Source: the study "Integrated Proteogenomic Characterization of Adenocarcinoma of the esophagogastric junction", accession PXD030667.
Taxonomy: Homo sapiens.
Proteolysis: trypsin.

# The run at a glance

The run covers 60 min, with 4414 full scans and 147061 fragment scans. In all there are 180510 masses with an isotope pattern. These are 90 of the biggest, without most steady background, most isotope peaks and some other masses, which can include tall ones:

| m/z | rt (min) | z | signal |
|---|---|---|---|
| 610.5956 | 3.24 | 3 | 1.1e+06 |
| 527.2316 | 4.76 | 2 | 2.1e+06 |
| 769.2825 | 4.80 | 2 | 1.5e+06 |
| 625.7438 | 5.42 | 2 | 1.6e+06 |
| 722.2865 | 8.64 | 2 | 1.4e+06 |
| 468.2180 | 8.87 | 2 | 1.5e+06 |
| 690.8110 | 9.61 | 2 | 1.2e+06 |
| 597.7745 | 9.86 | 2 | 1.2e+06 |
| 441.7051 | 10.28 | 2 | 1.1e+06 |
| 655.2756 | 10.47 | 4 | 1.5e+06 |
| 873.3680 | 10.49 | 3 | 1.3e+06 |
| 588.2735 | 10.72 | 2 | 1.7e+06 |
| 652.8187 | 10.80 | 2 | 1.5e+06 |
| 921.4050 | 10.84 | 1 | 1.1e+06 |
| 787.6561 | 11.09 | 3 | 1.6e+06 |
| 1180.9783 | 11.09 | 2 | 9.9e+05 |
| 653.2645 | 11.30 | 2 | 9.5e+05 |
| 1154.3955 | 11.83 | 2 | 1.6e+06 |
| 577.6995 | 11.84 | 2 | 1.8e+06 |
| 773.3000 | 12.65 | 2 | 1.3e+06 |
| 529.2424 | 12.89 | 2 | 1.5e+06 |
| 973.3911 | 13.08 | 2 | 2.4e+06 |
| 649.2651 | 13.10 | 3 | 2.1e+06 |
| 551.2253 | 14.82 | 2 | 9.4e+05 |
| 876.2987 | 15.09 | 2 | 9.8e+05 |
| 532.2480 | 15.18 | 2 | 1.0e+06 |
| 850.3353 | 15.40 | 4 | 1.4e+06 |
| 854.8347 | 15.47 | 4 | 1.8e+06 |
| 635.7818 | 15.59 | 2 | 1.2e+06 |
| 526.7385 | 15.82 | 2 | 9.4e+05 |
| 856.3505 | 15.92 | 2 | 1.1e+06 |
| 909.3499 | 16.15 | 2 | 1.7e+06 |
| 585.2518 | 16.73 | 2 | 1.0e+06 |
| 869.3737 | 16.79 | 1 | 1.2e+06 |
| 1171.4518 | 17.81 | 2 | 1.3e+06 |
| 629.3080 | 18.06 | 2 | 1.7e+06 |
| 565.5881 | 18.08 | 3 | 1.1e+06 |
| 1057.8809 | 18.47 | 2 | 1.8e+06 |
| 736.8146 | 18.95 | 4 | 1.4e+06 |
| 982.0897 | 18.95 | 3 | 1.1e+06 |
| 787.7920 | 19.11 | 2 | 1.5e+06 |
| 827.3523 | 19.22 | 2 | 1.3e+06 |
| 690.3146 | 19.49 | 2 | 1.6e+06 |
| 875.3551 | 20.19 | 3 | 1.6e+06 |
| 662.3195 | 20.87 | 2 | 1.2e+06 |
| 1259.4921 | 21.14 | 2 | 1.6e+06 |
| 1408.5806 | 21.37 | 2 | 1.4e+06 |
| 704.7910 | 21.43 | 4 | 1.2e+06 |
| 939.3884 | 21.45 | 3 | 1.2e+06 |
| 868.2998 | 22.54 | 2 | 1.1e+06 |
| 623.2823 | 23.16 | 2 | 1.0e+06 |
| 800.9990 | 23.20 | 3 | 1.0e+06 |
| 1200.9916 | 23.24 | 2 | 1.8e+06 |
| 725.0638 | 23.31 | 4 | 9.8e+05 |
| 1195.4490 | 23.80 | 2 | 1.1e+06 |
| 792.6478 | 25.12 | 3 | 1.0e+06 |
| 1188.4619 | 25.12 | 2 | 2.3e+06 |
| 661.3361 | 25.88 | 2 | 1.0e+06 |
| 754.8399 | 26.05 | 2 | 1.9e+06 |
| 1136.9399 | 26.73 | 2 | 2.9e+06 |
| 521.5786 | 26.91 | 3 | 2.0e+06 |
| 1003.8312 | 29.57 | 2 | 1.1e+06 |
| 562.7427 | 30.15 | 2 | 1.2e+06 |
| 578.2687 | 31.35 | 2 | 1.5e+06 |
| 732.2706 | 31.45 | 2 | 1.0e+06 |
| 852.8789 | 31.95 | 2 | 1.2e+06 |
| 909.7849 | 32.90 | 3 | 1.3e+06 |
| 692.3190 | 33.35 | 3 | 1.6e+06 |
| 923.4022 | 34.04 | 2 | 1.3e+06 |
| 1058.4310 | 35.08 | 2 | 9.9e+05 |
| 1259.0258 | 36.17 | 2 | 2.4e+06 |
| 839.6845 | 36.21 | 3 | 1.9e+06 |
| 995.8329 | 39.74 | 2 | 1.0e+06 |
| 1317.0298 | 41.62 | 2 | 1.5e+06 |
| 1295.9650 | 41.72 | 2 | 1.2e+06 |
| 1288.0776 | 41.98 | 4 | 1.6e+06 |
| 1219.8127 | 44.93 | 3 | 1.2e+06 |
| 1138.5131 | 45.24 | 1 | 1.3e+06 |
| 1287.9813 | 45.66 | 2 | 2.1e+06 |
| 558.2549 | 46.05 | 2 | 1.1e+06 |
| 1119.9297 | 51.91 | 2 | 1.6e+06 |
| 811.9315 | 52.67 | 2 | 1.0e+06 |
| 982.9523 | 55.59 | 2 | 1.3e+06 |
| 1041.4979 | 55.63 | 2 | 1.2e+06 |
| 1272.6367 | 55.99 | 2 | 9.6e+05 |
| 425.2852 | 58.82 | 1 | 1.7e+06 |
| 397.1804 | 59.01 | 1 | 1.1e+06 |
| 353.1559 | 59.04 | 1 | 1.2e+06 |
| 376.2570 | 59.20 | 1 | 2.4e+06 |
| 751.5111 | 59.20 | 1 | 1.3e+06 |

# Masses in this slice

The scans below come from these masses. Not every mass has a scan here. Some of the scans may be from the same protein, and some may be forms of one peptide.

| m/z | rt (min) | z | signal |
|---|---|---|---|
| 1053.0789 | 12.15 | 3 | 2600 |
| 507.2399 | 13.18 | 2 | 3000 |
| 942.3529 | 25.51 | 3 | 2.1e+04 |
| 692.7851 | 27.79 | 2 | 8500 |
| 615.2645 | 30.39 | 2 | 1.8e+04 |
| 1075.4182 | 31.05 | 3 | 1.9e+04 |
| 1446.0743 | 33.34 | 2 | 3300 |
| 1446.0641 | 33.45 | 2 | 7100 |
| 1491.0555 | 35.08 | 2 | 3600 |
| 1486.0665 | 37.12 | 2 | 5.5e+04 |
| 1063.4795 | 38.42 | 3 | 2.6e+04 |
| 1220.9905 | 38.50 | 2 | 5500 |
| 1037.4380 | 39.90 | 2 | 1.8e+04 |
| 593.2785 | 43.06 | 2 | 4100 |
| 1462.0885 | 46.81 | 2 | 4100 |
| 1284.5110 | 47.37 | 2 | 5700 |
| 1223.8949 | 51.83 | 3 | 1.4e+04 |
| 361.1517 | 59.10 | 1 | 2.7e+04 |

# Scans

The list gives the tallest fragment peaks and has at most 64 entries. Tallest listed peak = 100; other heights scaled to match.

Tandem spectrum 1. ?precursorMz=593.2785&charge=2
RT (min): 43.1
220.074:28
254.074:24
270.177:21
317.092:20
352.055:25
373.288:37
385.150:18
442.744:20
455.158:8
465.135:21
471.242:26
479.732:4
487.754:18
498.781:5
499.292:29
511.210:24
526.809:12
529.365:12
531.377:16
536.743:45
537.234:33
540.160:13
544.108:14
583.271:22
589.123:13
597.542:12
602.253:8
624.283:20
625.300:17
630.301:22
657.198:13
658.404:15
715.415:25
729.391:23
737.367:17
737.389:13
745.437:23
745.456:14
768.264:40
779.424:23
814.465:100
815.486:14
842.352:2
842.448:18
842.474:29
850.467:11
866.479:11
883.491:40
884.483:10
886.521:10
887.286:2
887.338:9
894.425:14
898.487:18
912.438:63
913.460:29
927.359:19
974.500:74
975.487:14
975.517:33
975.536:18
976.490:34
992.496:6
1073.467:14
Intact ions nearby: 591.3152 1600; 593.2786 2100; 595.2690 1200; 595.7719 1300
Call: LC(cam)S(ph)SEVGLLK (prob. 0.95)
Explained peaks: 814.465 = y8-H3PO4, 974.500 = y9-H3PO4, 912.438 = y8, 536.743 = y9++, 373.288 = y3, 745.437 = y7, 487.754 = y9-H3PO4++, 658.404 = y6, 894.425 = y8-H2O, 544.108 = int. C(cam)S(ph)SE, 657.198 = b5, 529.365 = y5

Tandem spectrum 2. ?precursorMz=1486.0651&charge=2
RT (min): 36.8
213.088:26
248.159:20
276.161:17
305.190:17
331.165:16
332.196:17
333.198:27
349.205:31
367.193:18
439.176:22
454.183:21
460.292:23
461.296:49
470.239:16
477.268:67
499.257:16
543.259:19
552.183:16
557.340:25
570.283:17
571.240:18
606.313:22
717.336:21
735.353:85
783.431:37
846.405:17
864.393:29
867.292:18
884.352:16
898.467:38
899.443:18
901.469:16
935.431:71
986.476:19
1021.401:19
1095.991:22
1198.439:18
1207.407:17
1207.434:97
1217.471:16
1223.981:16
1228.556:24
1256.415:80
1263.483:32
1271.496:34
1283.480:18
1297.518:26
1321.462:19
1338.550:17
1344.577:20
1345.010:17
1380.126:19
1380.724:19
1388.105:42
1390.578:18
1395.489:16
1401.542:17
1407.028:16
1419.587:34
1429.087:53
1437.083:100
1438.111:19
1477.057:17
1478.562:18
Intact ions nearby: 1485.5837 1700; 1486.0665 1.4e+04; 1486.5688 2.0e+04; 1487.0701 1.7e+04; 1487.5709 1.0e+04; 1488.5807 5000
Call: ALFKPPEDSQDDES(ph)DS(ph)DAEEEQTTK (prob. 0.55); alternatively ALFKPPEDS(ph)QDDESDS(ph)DAEEEQTTK (prob. 0.20); alternatively ALFKPPEDS(ph)QDDES(ph)DSDAEEEQTTK (prob. 0.20)
The fragments leave the site open.
Explained peaks (first sequence): 1437.083 = precursor-H3PO4++, 1207.434 = y21-H3PO4++, 735.353 = y6, 1256.415 = y21++, 935.431 = y8, 477.268 = y4, 898.467 = b8, 783.431 = b7, 1271.496 = y22-H3PO4++, 349.205 = y3, 864.393 = y7, 557.340 = b5, 460.292 = b4, 606.313 = y5, 717.336 = y6-H2O, 248.159 = y2, 1401.542 = y24-H3PO4++, 332.196 = b3, 1345.010 = y23-H3PO4++, 1477.057 = precursor-H2O++, 1217.471 = y10

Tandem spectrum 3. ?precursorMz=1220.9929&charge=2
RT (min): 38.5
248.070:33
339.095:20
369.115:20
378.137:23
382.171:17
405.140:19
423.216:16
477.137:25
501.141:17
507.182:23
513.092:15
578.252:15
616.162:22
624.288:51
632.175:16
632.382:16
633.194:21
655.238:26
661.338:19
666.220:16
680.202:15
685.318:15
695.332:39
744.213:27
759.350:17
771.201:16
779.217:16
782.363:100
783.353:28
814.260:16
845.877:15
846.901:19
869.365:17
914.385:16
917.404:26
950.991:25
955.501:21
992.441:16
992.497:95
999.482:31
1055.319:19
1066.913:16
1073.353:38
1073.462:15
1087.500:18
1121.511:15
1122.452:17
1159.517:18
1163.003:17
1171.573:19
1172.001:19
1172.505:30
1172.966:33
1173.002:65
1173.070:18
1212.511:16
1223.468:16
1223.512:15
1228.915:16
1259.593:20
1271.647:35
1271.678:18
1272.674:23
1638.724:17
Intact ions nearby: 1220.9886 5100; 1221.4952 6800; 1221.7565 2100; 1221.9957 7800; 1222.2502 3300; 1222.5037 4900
Call: C(cam)SDNSSYEEPLS(ph)PISASSSTSR (prob. 0.90)
Explained peaks: 782.363 = y8, 992.497 = y10, 1173.002 = precursor-H3PO4++ 13C2, 624.288 = y6, 695.332 = y7, 1271.647 = y13-H3PO4, 248.070 = b2, 1172.505 = precursor-H3PO4++ 13C, 477.137 = b4, 507.182 = int. EPLS(ph), 633.194 = b6-H2O, 1055.319 = b9-NH3, 846.901 = y16-H3PO4++, 1172.001 = precursor-H3PO4++, 814.260 = b7, 685.318 = y13++

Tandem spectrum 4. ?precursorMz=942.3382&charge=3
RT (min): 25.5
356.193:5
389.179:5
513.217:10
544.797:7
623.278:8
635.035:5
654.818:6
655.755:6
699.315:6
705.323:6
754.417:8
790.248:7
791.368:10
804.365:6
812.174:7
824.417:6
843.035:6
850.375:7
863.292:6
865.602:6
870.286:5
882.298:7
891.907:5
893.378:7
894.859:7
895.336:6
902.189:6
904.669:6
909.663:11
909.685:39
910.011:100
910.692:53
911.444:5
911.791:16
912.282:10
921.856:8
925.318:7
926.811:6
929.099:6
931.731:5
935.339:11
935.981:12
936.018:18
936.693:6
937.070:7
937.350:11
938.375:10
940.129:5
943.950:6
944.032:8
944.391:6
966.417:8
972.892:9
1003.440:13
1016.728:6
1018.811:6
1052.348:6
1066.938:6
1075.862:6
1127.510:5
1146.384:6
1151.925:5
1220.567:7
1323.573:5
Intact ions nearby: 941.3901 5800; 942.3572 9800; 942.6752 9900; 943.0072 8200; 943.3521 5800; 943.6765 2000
Call: unidentified

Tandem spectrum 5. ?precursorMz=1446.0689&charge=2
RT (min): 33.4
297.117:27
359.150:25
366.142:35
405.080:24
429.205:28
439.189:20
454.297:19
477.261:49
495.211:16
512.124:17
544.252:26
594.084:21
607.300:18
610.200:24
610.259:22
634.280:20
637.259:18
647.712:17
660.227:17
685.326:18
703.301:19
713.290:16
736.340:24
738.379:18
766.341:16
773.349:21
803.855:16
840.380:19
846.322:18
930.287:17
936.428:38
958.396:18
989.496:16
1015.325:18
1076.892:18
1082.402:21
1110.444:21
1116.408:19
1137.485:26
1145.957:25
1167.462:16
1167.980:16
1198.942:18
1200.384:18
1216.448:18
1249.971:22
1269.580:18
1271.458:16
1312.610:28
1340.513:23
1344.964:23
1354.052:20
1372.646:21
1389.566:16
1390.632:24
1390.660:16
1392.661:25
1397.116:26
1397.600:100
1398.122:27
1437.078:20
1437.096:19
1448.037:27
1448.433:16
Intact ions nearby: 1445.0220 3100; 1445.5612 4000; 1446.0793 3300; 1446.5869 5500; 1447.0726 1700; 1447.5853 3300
Call: ALFKPPEDSQDDES(ph)DSDAEEEQTTK (prob. 0.30); alternatively ALFKPPEDS(ph)QDDESDSDAEEEQTTK (prob. 0.25); alternatively another sequence or form (prob. 0.45)
The fragments leave the site open.
Explained peaks (first sequence): 477.261 = y4, 1397.116 = precursor-H3PO4++, 1137.485 = y10, 1437.078 = precursor-H2O++, 1216.448 = y21++, 1198.942 = b21-H2O++, 1167.462 = y21-H3PO4++

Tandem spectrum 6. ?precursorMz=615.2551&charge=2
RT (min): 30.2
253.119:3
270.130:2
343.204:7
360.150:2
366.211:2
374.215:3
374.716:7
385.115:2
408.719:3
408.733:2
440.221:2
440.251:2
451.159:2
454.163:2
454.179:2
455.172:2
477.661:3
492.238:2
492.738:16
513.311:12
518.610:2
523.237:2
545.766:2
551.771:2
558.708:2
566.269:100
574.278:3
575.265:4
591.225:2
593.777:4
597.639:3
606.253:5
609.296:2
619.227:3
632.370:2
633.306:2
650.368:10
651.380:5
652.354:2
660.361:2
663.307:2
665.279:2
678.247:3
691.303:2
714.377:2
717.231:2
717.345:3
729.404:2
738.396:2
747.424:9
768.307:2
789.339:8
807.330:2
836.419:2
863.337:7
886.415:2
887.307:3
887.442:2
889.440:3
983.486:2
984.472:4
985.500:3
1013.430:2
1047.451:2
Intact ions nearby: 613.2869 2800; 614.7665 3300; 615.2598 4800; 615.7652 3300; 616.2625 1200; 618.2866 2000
Call: unidentified

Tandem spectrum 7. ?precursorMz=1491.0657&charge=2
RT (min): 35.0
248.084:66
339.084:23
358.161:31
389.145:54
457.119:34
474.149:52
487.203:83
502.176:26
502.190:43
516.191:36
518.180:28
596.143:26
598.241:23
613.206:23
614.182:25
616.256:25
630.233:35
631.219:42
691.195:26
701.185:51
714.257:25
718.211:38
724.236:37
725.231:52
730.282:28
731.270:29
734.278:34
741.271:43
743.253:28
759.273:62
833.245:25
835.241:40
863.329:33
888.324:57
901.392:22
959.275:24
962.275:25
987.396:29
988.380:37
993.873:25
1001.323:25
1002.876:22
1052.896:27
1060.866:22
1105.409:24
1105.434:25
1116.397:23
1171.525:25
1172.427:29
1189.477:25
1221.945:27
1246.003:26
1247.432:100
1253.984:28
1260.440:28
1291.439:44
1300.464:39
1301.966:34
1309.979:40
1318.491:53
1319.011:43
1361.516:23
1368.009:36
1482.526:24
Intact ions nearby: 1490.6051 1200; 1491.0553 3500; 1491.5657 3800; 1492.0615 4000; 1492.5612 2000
Call: DEDNDEDEERLEEEEQNEEEEVDN (prob. 0.90)
Explained peaks: 1247.432 = b10, 487.203 = int. EEEV, 248.084 = y2, 474.149 = b4, 701.185 = b6-NH3, 718.211 = b6, 516.191 = int. EEEQ, 457.119 = b4-NH3, 734.278 = y6, 863.329 = y7, 358.161 = int. EEV, 502.176 = int. NEEE, 1105.434 = y9, 993.873 = b16-H2O++, 962.275 = b8, 833.245 = b7, 1482.526 = precursor-NH3++, 1002.876 = b16++

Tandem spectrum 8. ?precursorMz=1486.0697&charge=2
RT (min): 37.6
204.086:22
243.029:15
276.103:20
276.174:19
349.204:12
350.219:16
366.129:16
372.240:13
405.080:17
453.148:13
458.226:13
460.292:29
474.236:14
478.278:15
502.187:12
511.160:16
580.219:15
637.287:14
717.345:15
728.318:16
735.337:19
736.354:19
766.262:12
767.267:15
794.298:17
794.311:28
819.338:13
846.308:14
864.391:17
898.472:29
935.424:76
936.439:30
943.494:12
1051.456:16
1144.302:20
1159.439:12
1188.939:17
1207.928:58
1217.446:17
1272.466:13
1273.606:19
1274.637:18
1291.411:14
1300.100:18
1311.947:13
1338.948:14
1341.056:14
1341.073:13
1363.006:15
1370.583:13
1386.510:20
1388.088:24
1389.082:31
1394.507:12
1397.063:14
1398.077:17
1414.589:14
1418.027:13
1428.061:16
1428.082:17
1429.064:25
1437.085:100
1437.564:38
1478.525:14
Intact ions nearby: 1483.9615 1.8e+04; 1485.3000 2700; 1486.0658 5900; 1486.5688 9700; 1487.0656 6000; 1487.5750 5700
Call: ALFKPPEDSQDDES(ph)DS(ph)DAEEEQTTK (prob. 0.65); alternatively ALFKPPEDS(ph)QDDESDS(ph)DAEEEQTTK (prob. 0.20); alternatively ALFKPPEDS(ph)QDDES(ph)DSDAEEEQTTK (prob. 0.05)
The fragments leave the site open.
Explained peaks (first sequence): 1437.085 = precursor-H3PO4++, 935.424 = y8, 460.292 = b4, 898.472 = b8, 735.337 = y6, 1217.446 = y10, 864.391 = y7, 728.318 = b13-NH3++, 717.345 = y6-H2O, 1311.947 = b22++, 349.204 = y3

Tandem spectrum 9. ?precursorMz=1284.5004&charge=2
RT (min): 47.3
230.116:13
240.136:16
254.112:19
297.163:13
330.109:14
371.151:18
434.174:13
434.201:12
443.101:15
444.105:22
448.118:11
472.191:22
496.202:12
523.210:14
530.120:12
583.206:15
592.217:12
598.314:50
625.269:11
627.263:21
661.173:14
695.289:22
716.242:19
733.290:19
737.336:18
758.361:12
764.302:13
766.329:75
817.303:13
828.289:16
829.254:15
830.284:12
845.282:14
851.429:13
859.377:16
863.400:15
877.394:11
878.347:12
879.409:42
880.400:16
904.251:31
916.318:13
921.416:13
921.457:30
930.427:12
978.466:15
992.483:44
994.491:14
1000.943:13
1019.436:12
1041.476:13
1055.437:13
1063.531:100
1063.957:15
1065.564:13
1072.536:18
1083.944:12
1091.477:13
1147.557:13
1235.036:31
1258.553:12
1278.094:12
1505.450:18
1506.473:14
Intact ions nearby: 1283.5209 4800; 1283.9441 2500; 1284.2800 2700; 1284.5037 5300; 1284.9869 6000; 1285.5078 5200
Call: AAPQC(cam)HTLLAPEMEDNEMSC(cam)S(ph)P (prob. 0.50); alternatively AAPQC(cam)HTLLAPEMEDNEMS(ph)C(cam)SP (prob. 0.25); alternatively another sequence or form (prob. 0.25)
The fragments leave the site open.
Explained peaks (first sequence): 1063.531 = b10, 766.329 = b7, 992.483 = b9, 879.409 = b8, 904.251 = y7, 737.336 = int. PQC(cam)HTL, 1505.450 = y12, 240.136 = b3, 443.101 = y3, 661.173 = y5

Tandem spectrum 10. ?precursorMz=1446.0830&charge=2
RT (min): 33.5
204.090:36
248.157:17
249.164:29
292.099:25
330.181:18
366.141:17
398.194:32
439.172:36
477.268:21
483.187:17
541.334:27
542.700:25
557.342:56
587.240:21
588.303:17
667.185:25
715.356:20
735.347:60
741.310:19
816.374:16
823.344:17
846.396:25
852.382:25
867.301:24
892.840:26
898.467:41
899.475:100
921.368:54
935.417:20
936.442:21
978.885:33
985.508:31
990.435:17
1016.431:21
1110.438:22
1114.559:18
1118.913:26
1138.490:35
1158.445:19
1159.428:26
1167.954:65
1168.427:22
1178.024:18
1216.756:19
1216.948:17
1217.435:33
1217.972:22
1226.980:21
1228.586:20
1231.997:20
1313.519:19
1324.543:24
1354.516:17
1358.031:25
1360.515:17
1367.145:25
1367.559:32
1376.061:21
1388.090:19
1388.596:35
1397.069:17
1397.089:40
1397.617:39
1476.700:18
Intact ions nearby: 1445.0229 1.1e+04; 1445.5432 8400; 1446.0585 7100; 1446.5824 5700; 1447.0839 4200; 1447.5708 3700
Call: ALFKPPEDSQDDESDS(ph)DAEEEQTTK (prob. 0.50); alternatively ALFKPPEDSQDDES(ph)DSDAEEEQTTK (prob. 0.40)
The fragments leave the site open.
Explained peaks (first sequence): 735.347 = y6, 557.342 = b5, 921.368 = b16++, 898.467 = b8, 1397.089 = precursor-H3PO4++, 978.885 = b17++, 1217.435 = y10, 985.508 = b9, 1118.913 = y20-H3PO4++, 846.396 = y7-H2O, 477.268 = y4, 1228.586 = b11, 935.417 = y8, 1313.519 = b23-H2O++, 588.303 = y5-H2O, 248.157 = y2

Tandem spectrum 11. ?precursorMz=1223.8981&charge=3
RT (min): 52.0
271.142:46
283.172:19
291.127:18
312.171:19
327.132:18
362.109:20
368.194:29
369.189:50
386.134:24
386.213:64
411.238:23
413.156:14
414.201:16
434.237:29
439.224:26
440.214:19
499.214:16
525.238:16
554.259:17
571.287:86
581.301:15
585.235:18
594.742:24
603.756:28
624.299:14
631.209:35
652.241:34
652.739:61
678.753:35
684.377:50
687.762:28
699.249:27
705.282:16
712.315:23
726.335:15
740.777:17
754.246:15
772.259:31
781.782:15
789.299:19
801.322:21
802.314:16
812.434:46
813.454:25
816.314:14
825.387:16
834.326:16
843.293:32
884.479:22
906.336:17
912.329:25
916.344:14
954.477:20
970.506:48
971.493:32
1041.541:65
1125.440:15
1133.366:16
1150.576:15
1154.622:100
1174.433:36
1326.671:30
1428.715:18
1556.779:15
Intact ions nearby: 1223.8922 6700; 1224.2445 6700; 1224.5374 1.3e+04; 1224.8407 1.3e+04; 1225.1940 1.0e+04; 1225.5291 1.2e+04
Call: MGPPS(ph)PGDDEEEAAAAAGAPAAAGATGDLASAQLGGAPNR (prob. 0.55); alternatively another sequence or form (prob. 0.45)
Explained peaks: 1154.622 = y12, 571.287 = y6, 1041.541 = y11, 386.213 = y3, 369.189 = y3-NH3, 684.377 = y7, 970.506 = y10, 812.434 = y8, 631.209 = int. PPS(ph)PGD, 1326.671 = y14, 368.194 = int. PAAAG, 362.109 = int. PPS(ph)

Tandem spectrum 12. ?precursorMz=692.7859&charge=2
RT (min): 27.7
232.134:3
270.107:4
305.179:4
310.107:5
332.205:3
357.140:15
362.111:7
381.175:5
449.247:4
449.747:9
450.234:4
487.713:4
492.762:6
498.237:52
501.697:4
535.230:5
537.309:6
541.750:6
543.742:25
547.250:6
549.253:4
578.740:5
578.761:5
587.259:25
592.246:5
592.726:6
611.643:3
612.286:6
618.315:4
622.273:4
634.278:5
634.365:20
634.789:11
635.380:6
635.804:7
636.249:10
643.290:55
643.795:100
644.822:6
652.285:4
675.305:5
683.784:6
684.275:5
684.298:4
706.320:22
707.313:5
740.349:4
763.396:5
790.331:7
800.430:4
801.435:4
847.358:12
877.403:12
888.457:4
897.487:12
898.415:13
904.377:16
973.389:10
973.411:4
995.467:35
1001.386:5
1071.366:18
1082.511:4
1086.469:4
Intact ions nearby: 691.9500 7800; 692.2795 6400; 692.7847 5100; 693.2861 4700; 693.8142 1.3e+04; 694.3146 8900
Call: LSLS(ph)GGDQEDAGR (prob. 0.99)
Explained peaks: 643.795 = precursor-H3PO4++, 587.259 = y12-H3PO4++, 543.742 = y11-H3PO4++, 1071.366 = y10, 904.377 = y9, 847.358 = y8, 636.249 = y12++, 973.389 = y10-H3PO4, 790.331 = y7, 547.250 = y5, 592.726 = y11++, 683.784 = precursor-H2O++, 684.275 = precursor-NH3++, 675.305 = y6, 1086.469 = y11-H3PO4, 740.349 = b8-H3PO4

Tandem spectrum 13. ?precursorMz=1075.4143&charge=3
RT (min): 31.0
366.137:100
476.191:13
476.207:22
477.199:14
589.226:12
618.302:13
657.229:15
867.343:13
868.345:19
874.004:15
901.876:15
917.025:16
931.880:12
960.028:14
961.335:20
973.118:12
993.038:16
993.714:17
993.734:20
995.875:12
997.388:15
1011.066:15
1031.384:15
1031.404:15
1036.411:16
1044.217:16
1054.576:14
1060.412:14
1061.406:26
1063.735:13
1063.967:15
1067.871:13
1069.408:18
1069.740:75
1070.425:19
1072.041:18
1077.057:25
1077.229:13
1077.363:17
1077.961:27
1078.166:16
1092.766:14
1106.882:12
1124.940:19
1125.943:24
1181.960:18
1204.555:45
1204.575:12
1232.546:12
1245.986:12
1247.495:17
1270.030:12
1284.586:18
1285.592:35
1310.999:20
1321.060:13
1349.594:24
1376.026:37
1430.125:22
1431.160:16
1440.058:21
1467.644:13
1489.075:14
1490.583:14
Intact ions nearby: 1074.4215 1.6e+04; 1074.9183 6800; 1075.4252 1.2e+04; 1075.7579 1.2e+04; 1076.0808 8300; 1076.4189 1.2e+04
Call: SRDEDNDEDEERLEEEEQNEEEEVDN (prob. 0.90)
Explained peaks: 1069.740 = precursor-NH3+++, 961.335 = b8, 1069.408 = precursor-H2O+++, 1490.583 = b12, 1060.412 = b17++, 1489.075 = b24++, 476.191 = y4, 1245.986 = b20++, 995.875 = b16++

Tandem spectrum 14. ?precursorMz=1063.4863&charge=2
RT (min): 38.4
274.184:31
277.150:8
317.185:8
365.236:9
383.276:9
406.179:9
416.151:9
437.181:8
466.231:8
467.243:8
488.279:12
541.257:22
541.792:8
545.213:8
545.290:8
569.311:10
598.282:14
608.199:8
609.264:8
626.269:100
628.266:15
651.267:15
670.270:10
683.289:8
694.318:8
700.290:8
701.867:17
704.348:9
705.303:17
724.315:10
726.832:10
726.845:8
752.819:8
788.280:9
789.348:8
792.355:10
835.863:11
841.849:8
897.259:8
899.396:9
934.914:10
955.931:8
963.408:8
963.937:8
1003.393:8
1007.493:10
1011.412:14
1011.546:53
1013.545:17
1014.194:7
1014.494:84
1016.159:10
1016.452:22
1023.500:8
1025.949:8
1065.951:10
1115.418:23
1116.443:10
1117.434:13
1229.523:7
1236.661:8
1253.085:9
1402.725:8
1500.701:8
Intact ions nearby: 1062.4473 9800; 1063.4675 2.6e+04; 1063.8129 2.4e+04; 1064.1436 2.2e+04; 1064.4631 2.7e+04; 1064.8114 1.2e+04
Call: not identified

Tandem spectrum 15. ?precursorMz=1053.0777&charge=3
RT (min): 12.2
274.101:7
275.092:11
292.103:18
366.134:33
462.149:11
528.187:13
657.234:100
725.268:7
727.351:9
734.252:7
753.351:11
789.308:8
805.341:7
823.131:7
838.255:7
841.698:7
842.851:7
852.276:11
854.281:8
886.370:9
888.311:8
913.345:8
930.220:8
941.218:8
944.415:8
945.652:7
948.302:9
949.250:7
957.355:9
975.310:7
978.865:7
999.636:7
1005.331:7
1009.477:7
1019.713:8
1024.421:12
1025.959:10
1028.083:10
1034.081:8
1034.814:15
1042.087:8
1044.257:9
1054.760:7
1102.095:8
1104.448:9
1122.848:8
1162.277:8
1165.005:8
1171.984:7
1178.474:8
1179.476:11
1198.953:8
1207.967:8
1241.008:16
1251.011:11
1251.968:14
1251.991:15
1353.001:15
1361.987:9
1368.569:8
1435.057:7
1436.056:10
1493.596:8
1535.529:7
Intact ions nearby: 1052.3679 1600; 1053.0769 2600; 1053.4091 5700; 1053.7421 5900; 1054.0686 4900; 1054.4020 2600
Call: unknown

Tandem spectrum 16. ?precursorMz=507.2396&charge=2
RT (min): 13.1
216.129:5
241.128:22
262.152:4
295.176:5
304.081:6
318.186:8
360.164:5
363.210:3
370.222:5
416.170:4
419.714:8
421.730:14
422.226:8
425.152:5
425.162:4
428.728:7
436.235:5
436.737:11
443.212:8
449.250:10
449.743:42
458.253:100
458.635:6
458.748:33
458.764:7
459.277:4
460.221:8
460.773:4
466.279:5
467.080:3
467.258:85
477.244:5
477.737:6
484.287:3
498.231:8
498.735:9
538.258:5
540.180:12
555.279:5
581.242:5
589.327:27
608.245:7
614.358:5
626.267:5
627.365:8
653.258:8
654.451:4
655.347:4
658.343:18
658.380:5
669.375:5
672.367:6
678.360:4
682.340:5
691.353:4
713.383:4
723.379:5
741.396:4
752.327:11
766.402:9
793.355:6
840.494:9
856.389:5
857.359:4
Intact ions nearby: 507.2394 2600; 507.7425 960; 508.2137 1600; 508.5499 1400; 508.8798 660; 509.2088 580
Call: TRS(ph)DIVSR (prob. 0.99)
Explained peaks: 458.253 = precursor-H3PO4++, 589.327 = y5, 241.128 = b2-NH3, 658.343 = y6-H3PO4, 540.180 = b4, 752.327 = b6, 498.735 = precursor-NH3++, 498.231 = precursor-H2O++, 653.258 = b5, 555.279 = b5-H3PO4, 425.152 = b3, 262.152 = y2, 741.396 = b7-H3PO4

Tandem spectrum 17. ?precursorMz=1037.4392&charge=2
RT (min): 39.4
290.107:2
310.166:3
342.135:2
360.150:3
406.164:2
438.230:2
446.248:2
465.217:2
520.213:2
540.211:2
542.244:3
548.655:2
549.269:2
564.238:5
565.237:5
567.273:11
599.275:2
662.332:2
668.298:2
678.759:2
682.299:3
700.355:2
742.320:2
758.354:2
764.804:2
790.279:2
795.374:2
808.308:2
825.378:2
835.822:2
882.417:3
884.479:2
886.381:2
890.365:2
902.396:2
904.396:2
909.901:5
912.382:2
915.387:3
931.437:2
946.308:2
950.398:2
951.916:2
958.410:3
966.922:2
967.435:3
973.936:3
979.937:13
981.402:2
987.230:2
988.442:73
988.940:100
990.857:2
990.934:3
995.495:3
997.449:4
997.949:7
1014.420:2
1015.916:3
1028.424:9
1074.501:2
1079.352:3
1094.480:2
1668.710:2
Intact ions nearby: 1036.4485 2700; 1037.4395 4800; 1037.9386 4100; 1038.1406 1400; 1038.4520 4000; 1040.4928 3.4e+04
Call: unknown

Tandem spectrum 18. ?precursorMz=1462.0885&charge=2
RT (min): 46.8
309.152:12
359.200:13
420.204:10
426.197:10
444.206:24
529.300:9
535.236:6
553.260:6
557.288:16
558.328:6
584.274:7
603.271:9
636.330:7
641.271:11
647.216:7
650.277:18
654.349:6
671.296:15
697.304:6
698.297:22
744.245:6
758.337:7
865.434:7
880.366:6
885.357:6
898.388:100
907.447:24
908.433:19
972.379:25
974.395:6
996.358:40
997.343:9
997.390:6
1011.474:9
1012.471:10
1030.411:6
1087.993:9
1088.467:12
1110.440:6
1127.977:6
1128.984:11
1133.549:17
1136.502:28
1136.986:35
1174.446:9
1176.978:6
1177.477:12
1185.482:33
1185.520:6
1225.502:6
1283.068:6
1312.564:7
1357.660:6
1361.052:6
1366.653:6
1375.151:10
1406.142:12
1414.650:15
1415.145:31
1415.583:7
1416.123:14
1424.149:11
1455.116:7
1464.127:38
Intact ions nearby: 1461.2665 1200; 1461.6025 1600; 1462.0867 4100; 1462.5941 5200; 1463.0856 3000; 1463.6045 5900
Call: no confident match

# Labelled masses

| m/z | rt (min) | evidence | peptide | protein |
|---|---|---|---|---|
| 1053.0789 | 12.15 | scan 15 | no label | - |
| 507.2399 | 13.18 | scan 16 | TRS(ph)DIVSR | PDIA6 |
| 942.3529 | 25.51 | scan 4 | no label | - |
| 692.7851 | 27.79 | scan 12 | LSLS(ph)GGDQEDAGR | NAGK |
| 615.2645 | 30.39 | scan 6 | no label | - |
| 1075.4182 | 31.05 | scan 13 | SRDEDNDEDEERLEEEEQNEEEEVDN | POLE3 |
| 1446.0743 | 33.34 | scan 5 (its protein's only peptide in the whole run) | ALFKPPEDSQDDES(ph)DSDAEEEQTTK (only a guess) | THOC5, if the peptide is right (rests on one peptide) |
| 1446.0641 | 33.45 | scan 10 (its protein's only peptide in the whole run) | ALFKPPEDSQDDESDS(ph)DAEEEQTTK (site uncertain) | THOC5 (rests on one peptide) |
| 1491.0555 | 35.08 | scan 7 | DEDNDEDEERLEEEEQNEEEEVDN | POLE3 |
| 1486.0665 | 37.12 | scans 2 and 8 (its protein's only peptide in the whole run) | ALFKPPEDSQDDES(ph)DS(ph)DAEEEQTTK (site uncertain) | THOC5 (rests on one peptide) |
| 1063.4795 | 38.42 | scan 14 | no label | - |
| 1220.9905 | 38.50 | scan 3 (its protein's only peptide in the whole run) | C(cam)SDNSSYEEPLS(ph)PISASSSTSR | PHC2 (rests on one peptide) |
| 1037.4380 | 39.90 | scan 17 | no label | - |
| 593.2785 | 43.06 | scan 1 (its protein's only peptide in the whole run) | LC(cam)S(ph)SEVGLLK | TMEM45A (rests on one peptide) |
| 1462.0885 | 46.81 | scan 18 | no label | - |
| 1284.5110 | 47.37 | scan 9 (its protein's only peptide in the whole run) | AAPQC(cam)HTLLAPEMEDNEMSC(cam)S(ph)P (only a guess) | FTSJ1, if the peptide is right (rests on one peptide) |
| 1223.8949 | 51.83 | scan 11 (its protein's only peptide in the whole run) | MGPPS(ph)PGDDEEEAAAAAGAPAAAGATGDLASAQLGGAPNR (uncertain) | SP3, if the peptide is right (rests on one peptide) |
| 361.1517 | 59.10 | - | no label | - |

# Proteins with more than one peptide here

- Scans 7 and 13: 2 peptides of DNA polymerase epsilon subunit 3 (POLE3, Q9NRF9). These scans cover residues 122-147 of its 147 residues.